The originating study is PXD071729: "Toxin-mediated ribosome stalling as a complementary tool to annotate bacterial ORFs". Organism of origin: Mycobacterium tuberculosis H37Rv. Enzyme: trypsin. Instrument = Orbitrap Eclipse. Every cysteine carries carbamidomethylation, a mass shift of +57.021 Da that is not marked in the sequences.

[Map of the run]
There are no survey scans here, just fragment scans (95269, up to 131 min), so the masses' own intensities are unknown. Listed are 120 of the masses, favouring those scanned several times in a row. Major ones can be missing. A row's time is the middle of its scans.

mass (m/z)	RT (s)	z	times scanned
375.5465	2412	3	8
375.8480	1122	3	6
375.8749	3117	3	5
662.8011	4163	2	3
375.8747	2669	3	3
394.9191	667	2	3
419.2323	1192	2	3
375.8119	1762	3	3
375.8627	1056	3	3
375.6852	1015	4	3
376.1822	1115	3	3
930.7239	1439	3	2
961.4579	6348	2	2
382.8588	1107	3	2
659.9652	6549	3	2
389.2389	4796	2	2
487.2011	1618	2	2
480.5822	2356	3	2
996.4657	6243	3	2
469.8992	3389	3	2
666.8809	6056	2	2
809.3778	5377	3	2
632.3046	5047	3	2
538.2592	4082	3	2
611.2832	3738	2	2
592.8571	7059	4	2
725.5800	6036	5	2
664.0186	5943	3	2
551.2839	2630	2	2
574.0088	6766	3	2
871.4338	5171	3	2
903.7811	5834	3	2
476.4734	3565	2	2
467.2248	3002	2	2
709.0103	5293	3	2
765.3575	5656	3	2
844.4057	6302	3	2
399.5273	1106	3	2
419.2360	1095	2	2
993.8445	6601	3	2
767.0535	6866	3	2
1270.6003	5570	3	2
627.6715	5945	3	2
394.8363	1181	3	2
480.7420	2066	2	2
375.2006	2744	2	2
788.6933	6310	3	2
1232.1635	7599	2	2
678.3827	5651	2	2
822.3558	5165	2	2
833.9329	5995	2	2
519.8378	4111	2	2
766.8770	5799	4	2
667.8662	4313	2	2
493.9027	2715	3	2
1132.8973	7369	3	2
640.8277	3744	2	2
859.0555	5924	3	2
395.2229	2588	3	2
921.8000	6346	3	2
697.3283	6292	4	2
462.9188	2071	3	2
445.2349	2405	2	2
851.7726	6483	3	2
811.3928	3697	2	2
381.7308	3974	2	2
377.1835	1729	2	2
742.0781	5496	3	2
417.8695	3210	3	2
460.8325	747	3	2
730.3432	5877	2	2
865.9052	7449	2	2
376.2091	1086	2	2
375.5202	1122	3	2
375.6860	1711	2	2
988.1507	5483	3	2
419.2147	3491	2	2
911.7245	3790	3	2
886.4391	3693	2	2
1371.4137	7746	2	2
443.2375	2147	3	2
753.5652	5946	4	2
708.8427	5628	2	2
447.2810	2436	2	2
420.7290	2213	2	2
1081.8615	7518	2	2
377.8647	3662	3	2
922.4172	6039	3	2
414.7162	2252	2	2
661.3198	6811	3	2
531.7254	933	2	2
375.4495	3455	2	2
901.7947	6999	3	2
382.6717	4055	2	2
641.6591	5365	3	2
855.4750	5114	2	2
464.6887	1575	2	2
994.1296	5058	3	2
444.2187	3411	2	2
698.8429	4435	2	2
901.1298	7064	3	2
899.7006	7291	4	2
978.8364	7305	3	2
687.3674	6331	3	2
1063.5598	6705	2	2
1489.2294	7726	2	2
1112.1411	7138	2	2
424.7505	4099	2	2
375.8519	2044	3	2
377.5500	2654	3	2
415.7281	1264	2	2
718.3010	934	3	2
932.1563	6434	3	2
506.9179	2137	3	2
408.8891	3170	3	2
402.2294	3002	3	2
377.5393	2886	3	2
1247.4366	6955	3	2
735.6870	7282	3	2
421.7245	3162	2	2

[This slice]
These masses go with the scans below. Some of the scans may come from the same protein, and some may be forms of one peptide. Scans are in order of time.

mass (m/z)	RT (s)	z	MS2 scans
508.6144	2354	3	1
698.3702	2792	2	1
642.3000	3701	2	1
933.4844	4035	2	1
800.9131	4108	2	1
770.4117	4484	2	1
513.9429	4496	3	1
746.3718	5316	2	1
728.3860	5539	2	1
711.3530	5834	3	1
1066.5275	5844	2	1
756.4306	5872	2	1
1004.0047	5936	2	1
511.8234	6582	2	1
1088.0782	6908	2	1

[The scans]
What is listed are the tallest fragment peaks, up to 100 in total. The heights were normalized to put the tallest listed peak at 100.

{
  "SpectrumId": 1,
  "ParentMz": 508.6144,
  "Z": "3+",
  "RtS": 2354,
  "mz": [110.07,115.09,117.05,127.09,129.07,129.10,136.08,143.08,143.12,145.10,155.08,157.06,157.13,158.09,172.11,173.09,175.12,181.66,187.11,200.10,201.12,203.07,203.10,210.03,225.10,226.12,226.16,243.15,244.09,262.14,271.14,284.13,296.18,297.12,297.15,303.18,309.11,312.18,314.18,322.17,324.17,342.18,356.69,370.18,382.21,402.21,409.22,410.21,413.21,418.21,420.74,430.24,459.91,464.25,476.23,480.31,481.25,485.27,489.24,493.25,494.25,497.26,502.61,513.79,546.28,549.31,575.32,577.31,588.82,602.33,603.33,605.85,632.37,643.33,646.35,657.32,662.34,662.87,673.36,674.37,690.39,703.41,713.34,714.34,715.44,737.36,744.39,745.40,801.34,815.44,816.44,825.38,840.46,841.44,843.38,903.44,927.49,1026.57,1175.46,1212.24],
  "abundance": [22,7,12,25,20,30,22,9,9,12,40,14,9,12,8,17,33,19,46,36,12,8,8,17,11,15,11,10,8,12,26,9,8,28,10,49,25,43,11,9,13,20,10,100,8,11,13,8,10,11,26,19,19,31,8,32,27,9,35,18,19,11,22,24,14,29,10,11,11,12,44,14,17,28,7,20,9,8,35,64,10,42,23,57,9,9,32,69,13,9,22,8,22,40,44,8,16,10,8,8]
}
Candidate: QANLAVSHAESIRK
Confidence: 0.99
From: Long-chain-fatty-acid--CoA ligase FadD15 (fadD15, O53521)
Identified fragments: 703.41 y6; 200.10 b2; 464.25 y8^2+; 129.10 y1-H2O; 549.31 y10^2+; 297.12 b3-NH3; 420.74 y7^2+; 513.79 y9^2+; 110.07 immonium H; 502.61 prec-H2O^3+; 840.46 y7; 632.37 y5; 927.49 y8; 605.85 y11^2+; 409.22 b4-H2O; 324.17 internal-VSH; 402.21 b8-H2O^2+; 1026.57 y9; 662.87 y12^2+; 410.21 b4-NH3; 172.11 a2
Probable co-eluting peptide: GAAAAAIADGAR, charge 2, m/z 507.77; its peaks: 129.07 b2; 175.12 y1; 271.14 b4; 303.18 y3; 342.18 b5; 413.21 b6; 489.24 y5; 602.33 y6; 673.36 y7; 815.44 y9

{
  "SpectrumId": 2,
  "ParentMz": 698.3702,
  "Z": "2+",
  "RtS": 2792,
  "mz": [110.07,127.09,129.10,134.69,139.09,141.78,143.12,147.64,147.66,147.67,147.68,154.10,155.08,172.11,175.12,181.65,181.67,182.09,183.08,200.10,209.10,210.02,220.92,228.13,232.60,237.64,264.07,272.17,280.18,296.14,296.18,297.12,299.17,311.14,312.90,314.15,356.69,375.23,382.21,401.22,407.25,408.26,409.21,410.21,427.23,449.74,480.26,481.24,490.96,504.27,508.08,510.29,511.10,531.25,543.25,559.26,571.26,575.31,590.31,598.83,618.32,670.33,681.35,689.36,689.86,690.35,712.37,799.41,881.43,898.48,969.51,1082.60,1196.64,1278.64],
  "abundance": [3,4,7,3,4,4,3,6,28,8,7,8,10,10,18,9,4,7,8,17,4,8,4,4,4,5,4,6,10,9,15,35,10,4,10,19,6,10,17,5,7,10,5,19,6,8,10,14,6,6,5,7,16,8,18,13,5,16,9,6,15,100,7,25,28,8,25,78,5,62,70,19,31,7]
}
Against scan 1, the neutral mass is about 128.10 Da lighter. The peaks in common include that scan's b2. Moved by the same mass, divided by the ion's charge: scan 1's y5 to 504.27 (y4 here), y6 to 575.31 (y5 here), y7 to 712.37 (y6 here), y7^2+ to 356.69 (y6^2+ here), y8 to 799.41 (y7 here).
Candidate: QANLAVSHAESIR
Confidence: 0.99
From: Long-chain-fatty-acid--CoA ligase FadD15 (fadD15, O53521)
Identified fragments: 799.41 y7; 969.51 y9; 898.48 y8; 297.12 b3-NH3; 1196.64 y11; 689.86 prec-NH3^2+; 689.36 prec-H2O^2+; 712.37 y6; 410.21 b4-NH3; 314.15 b3; 1082.60 y10; 175.12 y1; 200.10 b2; 575.31 y5; 481.24 b5-NH3; 299.17 internal-ANL; 480.26 b5-H2O; 375.23 y3; 172.11 a2; 590.31 y11-NH3^2+; 296.14 b3-H2O; 183.08 b2-NH3; 449.74 y8^2+; 182.09 b2-H2O; 504.27 y4; 427.23 b4; 356.69 y6^2+; 598.83 y11^2+; 881.43 y8-NH3; 409.21 b4-H2O; 228.13 internal-NL; 110.07 immonium H

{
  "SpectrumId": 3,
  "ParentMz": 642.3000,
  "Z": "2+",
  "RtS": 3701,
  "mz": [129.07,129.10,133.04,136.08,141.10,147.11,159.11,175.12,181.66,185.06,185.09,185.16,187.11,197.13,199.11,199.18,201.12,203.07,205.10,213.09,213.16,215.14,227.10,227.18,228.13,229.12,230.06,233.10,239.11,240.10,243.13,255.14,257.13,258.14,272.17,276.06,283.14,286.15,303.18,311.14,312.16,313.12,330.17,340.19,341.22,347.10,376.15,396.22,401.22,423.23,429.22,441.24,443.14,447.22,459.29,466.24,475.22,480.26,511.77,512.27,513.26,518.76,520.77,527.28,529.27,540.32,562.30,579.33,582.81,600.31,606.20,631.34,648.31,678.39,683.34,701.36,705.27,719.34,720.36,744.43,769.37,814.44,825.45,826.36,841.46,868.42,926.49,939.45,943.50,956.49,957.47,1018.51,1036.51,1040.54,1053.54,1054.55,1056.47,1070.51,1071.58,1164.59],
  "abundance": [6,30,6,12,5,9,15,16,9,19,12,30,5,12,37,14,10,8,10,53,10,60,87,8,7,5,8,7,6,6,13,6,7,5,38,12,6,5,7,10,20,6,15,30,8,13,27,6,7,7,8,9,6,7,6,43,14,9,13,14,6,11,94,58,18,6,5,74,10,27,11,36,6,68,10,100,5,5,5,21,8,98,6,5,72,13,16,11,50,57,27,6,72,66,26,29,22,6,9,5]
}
Candidate: DDPDYVIYQR
Confidence: 0.99
From: Long-chain-fatty-acid--CoA ligase FadD15 (fadD15, O53521)
Identified fragments: 579.33 y4; 841.46 y6; 1036.51 y8-NH3; 678.39 y5; 956.49 y7; 466.24 y3; 1054.55 y8 M+1; 376.15 internal-PDY; 1053.54 y8; 175.12 y1; 475.22 internal-PDYV; 136.08 immonium Y; 518.76 y8-NH3^2+; 606.20 b5; 203.07 a2; 303.18 y2; 443.14 b4; 286.15 y2-NH3; 705.27 b6; 562.30 y4-NH3
Probable co-eluting peptide: LVQQAIGDQLAK, charge 2, m/z 642.37; its peaks: 147.11 y1; 213.16 b2; 341.22 b3; 459.29 y4; 540.32 b5; 631.34 y6; 744.43 y7; 825.45 b8; 1071.58 y10

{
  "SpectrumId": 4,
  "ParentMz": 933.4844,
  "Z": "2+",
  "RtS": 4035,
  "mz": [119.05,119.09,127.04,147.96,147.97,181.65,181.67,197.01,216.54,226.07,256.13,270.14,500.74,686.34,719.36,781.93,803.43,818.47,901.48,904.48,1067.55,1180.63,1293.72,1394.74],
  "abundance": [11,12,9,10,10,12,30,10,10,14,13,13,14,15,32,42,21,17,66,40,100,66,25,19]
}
Candidate: STDPATLIYTSGTTGRPK
Confidence: 0.90
From: Long-chain-fatty-acid--CoA ligase FadD15 (fadD15, O53521)
Identified fragments: 1067.55 y10; 1180.63 y11; 781.93 y15^2+; 904.48 y9; 1293.72 y12; 803.43 y8; 1394.74 y13; 686.34 b7; 270.14 internal-PAT

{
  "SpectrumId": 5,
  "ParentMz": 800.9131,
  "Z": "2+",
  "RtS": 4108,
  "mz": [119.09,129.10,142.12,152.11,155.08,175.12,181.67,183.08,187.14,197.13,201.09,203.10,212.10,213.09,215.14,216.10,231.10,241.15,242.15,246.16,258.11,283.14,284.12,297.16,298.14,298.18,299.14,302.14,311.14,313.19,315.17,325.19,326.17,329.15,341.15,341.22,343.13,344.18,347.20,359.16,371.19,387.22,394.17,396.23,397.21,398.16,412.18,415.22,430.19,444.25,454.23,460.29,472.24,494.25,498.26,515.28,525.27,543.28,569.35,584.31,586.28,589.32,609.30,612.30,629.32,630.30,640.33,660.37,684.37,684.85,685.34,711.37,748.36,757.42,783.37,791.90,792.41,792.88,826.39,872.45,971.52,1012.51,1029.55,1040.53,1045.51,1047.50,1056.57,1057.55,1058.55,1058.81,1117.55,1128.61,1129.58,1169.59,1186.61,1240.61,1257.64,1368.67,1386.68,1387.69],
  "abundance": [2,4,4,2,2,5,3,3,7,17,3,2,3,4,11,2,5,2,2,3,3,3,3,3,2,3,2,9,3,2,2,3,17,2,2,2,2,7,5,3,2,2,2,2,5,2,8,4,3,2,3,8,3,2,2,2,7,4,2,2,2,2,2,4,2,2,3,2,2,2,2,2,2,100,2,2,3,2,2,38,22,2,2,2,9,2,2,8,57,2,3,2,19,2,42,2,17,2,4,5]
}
Candidate: LTEAGASVDPAELTAR
Confidence: 0.99
From: Long-chain-fatty-acid--CoA ligase FadD15 (fadD15, O53521)
Identified fragments: 757.42 y7; 1058.55 y10; 1186.61 y12; 872.45 y8; 971.52 y9; 1129.58 y11; 197.13 b2-H2O; 1257.64 y13; 326.17 b3-H2O; 215.14 b2; 302.14 internal-TEA; 460.29 y4; 525.27 b6-H2O; 187.14 a2; 344.18 b3; 397.21 b4-H2O; 231.10 internal-TE; 347.20 y3; 175.12 y1; 1387.69 y14 M+1; 415.22 b4; 612.30 b7-H2O; 213.09 internal-DP; 1386.68 y14; 543.28 b6; 792.41 prec-NH3^2+; 201.09 internal-EA; 359.16 internal-TEAG; 284.12 internal-DPA; 246.16 y2; 183.08 internal-EA-H2O; 454.23 b5-H2O; 258.11 internal-EAG; 472.24 b5; 791.90 prec-H2O^2+; 298.14 internal-PAE; 826.39 b9-H2O; 203.10 internal-TE-CO; 1040.53 y10-H2O; 315.17 internal-GASV; 515.28 a6; 444.25 a5; 660.37 y6; 1240.61 y13-NH3; 1368.67 y14-H2O; 629.32 y13^2+; 329.15 internal-EAGA; 387.22 a4; 216.10 internal-GAS; 711.37 b8-H2O; 685.34 y14-H2O^2+ M+1; 684.85 y14-H2O^2+

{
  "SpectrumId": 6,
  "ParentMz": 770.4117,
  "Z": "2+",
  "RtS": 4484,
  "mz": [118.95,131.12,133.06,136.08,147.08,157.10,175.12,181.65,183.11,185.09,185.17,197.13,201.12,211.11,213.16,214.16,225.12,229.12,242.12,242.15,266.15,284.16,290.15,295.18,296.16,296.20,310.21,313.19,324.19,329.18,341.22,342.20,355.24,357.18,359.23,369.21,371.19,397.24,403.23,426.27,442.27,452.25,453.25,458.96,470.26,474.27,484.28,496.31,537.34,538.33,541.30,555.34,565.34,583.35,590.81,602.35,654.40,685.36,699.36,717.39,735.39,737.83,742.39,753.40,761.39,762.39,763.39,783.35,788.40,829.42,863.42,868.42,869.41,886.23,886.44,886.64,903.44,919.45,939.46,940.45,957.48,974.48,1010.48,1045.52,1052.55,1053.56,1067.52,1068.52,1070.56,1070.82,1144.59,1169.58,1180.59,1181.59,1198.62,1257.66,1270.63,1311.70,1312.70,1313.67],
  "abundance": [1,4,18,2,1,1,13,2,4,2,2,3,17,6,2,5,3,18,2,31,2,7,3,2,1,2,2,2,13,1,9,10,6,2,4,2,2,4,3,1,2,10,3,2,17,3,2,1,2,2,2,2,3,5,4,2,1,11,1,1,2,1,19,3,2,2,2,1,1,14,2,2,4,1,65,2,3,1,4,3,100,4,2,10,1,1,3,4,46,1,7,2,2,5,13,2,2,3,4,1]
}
Candidate: EVLQIAGSGPNALDR
Confidence: 0.99
From: Long-chain-fatty-acid--CoA ligase FadD15 (fadD15, O53521)
Identified fragments: 957.48 y10; 886.44 y9; 1070.56 y11; 242.15 internal-LQ; 742.39 y7; 229.12 b2; 201.12 a2; 470.26 b4; 829.42 y8; 175.12 y1; 324.19 b3-H2O; 1198.62 y12; 685.36 y6; 452.25 b4-H2O; 342.20 b3; 341.22 internal-VLQ; 211.11 b2-H2O; 355.24 internal-LQI; 583.35 b5; 214.16 internal-LQ-CO; 1181.59 y12-NH3; 590.81 y12-H2O^2+; 939.46 y10-H2O; 869.41 y9-NH3; 1312.70 y13 M+1; 1311.70 y13; 940.45 y10-NH3; 290.15 y2; 565.34 b5-H2O; 474.27 y4; 403.23 y3; 185.17 internal-VL-CO; 313.19 internal-QIA; 868.42 y9-H2O; 442.27 a4; 213.16 internal-VL; 1053.56 y11-H2O M+1; 329.18 internal-IAGS; 426.27 internal-LQIA; 1052.55 y11-H2O

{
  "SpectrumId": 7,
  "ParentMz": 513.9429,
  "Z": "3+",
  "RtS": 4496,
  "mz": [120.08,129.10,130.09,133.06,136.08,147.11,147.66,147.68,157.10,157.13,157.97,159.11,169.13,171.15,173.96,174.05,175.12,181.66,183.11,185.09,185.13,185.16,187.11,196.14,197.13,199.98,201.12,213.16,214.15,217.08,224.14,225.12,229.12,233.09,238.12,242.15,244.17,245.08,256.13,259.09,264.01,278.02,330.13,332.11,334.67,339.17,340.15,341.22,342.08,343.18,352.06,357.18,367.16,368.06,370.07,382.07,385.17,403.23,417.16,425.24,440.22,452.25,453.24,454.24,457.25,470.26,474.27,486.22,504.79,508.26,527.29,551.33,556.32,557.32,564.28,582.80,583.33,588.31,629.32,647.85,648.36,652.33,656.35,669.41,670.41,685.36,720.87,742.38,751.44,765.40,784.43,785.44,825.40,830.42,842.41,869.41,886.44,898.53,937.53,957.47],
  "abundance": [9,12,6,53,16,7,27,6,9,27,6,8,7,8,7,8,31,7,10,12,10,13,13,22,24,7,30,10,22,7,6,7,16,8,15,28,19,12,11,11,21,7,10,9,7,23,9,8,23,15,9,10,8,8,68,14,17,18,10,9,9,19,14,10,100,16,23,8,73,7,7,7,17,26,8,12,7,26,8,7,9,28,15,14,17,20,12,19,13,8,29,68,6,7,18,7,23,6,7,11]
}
Same neutral mass as scan 6, in a different charge state and at about the same time. The peaks in common include that scan's b4, y1, y3, y4, y6, y7, y9 and y10.
Candidate: EVLQIAGSGPNALDR
Confidence: 0.90
Not ruled out: EVQLIAGSGPNALDR 0.10
Two adjacent residues could be the other way round.
From: Long-chain-fatty-acid--CoA ligase FadD15 (fadD15, O53521)
Identified fragments for the leading candidate: 175.12 y1; 201.12 a2; 242.15 internal-IAG; 588.31 y5; 474.27 y4; 886.44 y9; 685.36 y6; 742.38 y7; 452.25 b4-H2O; 403.23 y3; 229.12 b2; 470.26 b4; 343.18 y6^2+; 656.35 y13^2+; 453.24 b4-NH3; 957.47 y10; 341.22 internal-VLQ; 334.67 y6-NH3^2+; 869.41 y9-NH3

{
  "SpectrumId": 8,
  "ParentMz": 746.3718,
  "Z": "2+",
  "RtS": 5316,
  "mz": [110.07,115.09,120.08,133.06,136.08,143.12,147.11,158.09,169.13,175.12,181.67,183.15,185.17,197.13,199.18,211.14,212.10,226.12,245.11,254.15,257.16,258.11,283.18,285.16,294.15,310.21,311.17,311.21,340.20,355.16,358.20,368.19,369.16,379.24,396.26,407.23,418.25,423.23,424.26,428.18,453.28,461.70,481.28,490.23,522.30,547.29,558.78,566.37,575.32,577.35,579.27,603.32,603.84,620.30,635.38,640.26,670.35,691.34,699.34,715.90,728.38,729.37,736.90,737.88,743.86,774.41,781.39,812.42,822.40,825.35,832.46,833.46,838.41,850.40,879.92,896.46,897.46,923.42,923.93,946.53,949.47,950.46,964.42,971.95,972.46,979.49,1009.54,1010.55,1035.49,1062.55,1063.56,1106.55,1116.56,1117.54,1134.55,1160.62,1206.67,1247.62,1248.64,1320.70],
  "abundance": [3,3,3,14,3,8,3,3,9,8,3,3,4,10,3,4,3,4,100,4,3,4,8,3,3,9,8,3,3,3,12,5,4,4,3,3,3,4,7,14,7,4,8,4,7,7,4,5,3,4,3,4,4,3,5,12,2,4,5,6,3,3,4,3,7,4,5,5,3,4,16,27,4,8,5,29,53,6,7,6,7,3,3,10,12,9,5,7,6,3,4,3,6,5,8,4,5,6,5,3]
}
Candidate: NAPQSDPDPLVLPE
Confidence: 0.90
From: Uncharacterized membrane protein Rv0364 (Rv0364, P9WP09)
Identified fragments: 245.11 y2; 428.18 internal-PQSD; 358.20 y3; 640.26 internal-PQSDPD; 310.21 internal-PLV; 1134.55 b11; 522.30 internal-PDPLV; 1035.49 b10; 1247.62 b12; 635.38 internal-PDPLVL; 1117.54 b11-NH3; 423.23 internal-PDPL; 825.35 b8; 158.09 a2; 1106.55 a11

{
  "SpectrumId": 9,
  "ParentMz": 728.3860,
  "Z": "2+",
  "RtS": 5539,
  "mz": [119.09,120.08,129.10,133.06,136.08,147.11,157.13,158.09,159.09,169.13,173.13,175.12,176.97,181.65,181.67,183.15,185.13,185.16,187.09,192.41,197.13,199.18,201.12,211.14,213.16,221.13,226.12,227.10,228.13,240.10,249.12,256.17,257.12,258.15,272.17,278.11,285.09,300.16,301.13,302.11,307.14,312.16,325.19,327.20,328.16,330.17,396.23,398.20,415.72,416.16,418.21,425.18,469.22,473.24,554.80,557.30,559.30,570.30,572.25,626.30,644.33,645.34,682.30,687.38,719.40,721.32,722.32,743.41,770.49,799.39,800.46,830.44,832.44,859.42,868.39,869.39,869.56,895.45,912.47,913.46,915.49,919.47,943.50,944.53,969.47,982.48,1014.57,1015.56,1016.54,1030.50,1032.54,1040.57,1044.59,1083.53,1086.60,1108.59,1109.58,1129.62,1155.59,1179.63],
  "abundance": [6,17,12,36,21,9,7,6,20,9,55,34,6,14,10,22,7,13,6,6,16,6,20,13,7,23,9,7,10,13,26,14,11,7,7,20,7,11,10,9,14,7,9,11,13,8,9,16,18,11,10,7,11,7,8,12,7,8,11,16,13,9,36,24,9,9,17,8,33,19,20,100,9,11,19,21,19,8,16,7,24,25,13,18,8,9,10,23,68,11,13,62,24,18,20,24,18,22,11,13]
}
Candidate: TFVPVIAGVSYM[+15.9949]R
Confidence: 0.90
From: Uncharacterized membrane protein Rv0364 (Rv0364, P9WP09)
Identified fragments: 175.12 y1; 249.12 b2; 1108.59 y10; 1044.59 y10-CH4SO; 221.13 a2; 136.08 immonium Y; 799.39 y7; 120.08 immonium F; 912.47 y8; 572.25 y4; 895.45 y8-NH3; 554.80 y10^2+; 158.09 y1-NH3
Probable co-eluting peptide: GVVIAAISVSGPIDR, charge 2, m/z 727.42; its peaks: 256.17 b3; 557.30 y5; 743.41 y7; 830.44 y8; 1014.57 y10

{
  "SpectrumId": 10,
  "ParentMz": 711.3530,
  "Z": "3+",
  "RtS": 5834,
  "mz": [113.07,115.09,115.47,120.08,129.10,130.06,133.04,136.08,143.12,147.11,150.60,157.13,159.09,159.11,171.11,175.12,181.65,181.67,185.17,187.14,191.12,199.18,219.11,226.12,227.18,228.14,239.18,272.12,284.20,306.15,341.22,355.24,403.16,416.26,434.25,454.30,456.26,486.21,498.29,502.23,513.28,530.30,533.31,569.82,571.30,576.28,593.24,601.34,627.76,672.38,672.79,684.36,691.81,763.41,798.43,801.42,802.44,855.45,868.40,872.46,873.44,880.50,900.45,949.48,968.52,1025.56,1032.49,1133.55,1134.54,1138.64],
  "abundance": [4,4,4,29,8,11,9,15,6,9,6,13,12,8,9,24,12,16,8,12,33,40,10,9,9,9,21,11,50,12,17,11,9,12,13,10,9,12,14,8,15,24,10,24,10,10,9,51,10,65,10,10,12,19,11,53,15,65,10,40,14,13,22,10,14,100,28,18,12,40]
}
Candidate: LIDGVWTDVTCAEAANQIR
Confidence: 0.99
From: Long-chain-fatty-acid--CoA ligase FadD15 (fadD15, O53521)
Identified fragments: 672.38 y6; 801.42 y7; 601.34 y5; 199.18 a2; 872.46 y8; 1032.49 y9; 175.12 y1; 530.30 y4; 900.45 b8; 1133.55 y10; 513.28 y4-NH3; 498.29 b5; 159.09 immonium W; 416.26 y3; 272.12 internal-DGV; 684.36 b6; 133.04 immonium C(cam); 227.18 b2; 502.23 internal-VWTD

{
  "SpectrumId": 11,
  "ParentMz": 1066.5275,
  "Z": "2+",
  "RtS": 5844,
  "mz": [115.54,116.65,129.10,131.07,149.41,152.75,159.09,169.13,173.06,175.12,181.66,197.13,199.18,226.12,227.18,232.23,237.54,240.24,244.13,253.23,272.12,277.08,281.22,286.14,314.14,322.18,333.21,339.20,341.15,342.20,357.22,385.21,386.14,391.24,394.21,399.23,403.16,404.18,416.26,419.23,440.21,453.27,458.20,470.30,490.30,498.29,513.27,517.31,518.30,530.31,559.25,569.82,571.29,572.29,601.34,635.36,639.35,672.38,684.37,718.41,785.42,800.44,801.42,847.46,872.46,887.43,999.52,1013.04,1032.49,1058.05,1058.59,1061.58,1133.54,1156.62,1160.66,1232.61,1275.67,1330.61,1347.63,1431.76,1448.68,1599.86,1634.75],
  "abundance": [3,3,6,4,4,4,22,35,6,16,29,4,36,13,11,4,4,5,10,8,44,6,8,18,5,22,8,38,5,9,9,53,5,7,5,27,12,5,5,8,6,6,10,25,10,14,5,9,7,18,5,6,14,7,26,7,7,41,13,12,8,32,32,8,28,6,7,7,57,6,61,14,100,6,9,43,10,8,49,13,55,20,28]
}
Same neutral mass as scan 10, in a different charge state and at about the same time. Shared peaks include that scan's y3, y4, y5, y6, y7, y8, y9 and y10.
Candidate: LIDGVWTDVTCAEAANQIR
Confidence: 0.99
From: Long-chain-fatty-acid--CoA ligase FadD15 (fadD15, O53521)
Identified fragments: 1133.54 y10; 1032.49 y9; 1448.68 y13; 385.21 internal-IDGV; 1347.63 y12; 272.12 internal-DGV; 1232.61 y11; 672.38 y6; 199.18 a2; 801.42 y7; 872.46 y8; 1634.75 y14; 399.23 b4; 601.34 y5; 470.30 a5; 159.09 immonium W; 286.14 internal-IDG; 530.31 y4; 175.12 y1; 498.29 b5; 684.37 b6; 403.16 internal-WTD; 227.18 b2; 458.20 internal-DGVW; 342.20 b3; 785.42 b7; 1330.61 y12-NH3; 999.52 b9; 173.06 internal-DG; 416.26 y3; 513.27 y4-NH3

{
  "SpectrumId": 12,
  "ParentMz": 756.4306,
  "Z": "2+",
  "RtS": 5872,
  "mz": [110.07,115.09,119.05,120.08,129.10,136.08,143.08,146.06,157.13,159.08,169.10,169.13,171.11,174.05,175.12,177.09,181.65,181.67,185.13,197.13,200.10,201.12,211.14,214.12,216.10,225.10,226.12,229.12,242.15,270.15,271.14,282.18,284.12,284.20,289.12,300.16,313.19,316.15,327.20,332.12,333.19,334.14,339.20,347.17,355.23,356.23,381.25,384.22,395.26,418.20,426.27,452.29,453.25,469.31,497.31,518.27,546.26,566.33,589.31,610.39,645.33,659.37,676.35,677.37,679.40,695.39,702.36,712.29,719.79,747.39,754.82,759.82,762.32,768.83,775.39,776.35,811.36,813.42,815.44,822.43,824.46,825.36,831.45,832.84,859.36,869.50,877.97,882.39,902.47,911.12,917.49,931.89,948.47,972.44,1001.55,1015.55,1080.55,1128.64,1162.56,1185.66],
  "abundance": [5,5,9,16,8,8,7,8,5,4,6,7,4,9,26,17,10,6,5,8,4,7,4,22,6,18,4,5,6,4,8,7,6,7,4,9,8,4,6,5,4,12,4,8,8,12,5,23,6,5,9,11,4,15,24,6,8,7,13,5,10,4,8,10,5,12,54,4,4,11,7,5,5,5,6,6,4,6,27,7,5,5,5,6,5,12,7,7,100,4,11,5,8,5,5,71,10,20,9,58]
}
Candidate: AAALGLISLGVQAGDR
Confidence: 0.99
From: Long-chain-fatty-acid--CoA ligase FadD15 (fadD15, O53521)
Identified fragments: 902.47 y9; 1015.55 y10; 1185.66 y12; 702.36 y7; 815.44 y8; 175.12 y1; 497.31 b6; 384.22 b5; 214.12 b3; 1128.64 y11; 469.31 a6; 356.23 a5; 645.33 y6; 313.19 internal-AALG; 355.23 internal-ALGL; 546.26 y5; 347.17 y3; 143.08 b2; 284.20 internal-LGL; 201.12 internal-IS; 242.15 internal-ALG; 327.20 b4; 185.13 internal-AL; 157.13 internal-AL-CO; 418.20 y4; 115.09 a2; 610.39 b7; 171.11 internal-LG; 200.10 internal-QA

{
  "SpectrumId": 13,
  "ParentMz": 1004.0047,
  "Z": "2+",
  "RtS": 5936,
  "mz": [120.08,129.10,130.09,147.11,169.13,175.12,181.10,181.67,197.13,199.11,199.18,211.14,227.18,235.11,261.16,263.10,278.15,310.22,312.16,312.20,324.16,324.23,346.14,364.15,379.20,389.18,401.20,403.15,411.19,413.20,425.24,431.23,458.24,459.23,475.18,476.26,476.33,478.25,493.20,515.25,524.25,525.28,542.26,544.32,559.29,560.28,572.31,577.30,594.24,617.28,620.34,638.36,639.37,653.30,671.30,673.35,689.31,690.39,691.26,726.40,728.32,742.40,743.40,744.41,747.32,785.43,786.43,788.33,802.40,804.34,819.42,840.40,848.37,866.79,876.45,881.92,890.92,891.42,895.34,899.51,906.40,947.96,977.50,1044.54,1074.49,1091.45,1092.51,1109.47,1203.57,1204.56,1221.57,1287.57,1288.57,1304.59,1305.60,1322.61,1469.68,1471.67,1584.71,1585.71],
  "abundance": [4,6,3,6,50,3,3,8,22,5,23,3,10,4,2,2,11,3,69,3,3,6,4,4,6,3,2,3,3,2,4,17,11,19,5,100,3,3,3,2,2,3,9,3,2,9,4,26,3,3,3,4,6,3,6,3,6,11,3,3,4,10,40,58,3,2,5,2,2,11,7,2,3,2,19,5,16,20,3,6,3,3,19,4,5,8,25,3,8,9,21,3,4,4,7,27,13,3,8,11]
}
Candidate: ILPVDFTEDTGELTPTMK
Confidence: 0.99
From: Long-chain-fatty-acid--CoA ligase FadD15 (fadD15, O53521)
Identified fragments: 476.26 y4; 312.16 internal-PVD; 169.13 internal-PV-CO; 1322.61 y12; 577.30 y5; 1092.51 y10; 199.18 a2; 197.13 internal-PV; 1221.57 y11; 891.42 y16^2+ M+1; 459.23 y4-NH3; 876.45 y8; 977.50 y9; 890.92 y16^2+; 1469.68 y13; 1585.71 y14 M+1; 458.24 y4-H2O; 278.15 y2; 690.39 y6; 227.18 b2; 1204.56 y11-NH3; 560.28 y5-NH3; 1584.71 y14; 1203.57 y11-H2O; 1305.60 y12-NH3; 819.42 y7; 129.10 y1-H2O; 379.20 y3; 689.31 internal-PVDFTE; 147.11 y1; 324.23 b3; 786.43 b7; 199.11 internal-TP; 881.92 y16-H2O^2+; 120.08 immonium F; 235.11 internal-DF-CO; 364.15 internal-DFT; 1304.59 y12-H2O; 425.24 internal-LPVD; 211.14 internal-LP; 181.10 internal-TP-H2O; 310.22 internal-LPV; 653.30 y12-NH3^2+; 130.09 y1-NH3; 403.15 internal-EDTG; 493.20 internal-DFTE; 802.40 y7-NH3; 401.20 internal-TGEL; 559.29 y5-H2O; 263.10 internal-DF

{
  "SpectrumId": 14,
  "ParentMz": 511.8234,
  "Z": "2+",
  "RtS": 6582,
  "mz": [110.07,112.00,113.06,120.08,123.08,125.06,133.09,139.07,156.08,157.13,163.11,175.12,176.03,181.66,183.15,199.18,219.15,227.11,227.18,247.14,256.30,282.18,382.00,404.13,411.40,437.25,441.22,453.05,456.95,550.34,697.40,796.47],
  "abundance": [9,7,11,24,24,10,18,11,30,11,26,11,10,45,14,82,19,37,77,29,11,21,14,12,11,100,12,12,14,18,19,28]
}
Candidate: LLVFLPLAH
Confidence: 0.99
From: Long-chain-fatty-acid--CoA ligase FadD15 (fadD15, O53521)
Identified fragments: 437.25 y4; 199.18 a2; 227.18 b2; 227.11 y2; 156.08 y1; 247.14 internal-VF; 796.47 y7; 120.08 immonium F; 282.18 internal-PLA; 219.15 internal-VF-CO; 697.40 y6; 550.34 y5; 110.07 immonium H

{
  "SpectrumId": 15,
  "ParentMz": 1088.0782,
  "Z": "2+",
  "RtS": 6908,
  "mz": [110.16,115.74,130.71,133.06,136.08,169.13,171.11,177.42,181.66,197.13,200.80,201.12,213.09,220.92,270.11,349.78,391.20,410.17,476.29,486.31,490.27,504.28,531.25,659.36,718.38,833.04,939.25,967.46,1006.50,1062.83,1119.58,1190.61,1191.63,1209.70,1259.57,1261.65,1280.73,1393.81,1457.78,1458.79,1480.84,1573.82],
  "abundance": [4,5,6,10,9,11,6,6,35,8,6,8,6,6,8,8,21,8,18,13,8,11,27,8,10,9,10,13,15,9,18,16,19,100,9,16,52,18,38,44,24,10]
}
Candidate: LGYGLVDPVAALTFNIPSGDR
Confidence: 0.90
From: Mycosin-2 (mycP2, O05458)
Identified fragments: 1458.79 y14 M+1; 1457.78 y14; 531.25 y5; 391.20 b4; 476.29 a5; 1119.58 y10; 1261.65 y12; 1190.61 y11; 1006.50 y9; 504.28 b5; 718.38 b7; 136.08 immonium Y; 171.11 b2

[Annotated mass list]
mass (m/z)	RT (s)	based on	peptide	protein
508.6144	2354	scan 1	QANLAVSHAESIRK	fadD15
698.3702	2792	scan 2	QANLAVSHAESIR	fadD15
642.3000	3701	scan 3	DDPDYVIYQR	fadD15
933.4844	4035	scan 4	STDPATLIYTSGTTGRPK	fadD15
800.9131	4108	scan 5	LTEAGASVDPAELTAR	fadD15
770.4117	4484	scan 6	EVLQIAGSGPNALDR	fadD15
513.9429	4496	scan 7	EVLQIAGSGPNALDR	fadD15
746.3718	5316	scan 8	NAPQSDPDPLVLPE	Rv0364
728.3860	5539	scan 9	TFVPVIAGVSYM[+15.9949]R	Rv0364
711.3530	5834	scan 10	LIDGVWTDVTCAEAANQIR	fadD15
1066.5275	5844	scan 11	LIDGVWTDVTCAEAANQIR	fadD15
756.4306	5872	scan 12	AAALGLISLGVQAGDR	fadD15
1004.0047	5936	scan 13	ILPVDFTEDTGELTPTMK	fadD15
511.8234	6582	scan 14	LLVFLPLAH	fadD15
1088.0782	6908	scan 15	LGYGLVDPVAALTFNIPSGDR	mycP2

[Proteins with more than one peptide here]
- Scans 1, 2, 3, 4, 5, 6, 7, 10, 11, 12, 13 and 14: 10 peptides of Long-chain-fatty-acid--CoA ligase FadD15 (fadD15, O53521). These scans cover residues 28-72, 144-174, 180-197, 227-235, 546-559 and 562-579 of its 600 residues.
- Scans 8 and 9: 2 peptides of Uncharacterized membrane protein Rv0364 (Rv0364, P9WP09). These scans cover residues 138-150 and 214-227 of its 227 residues.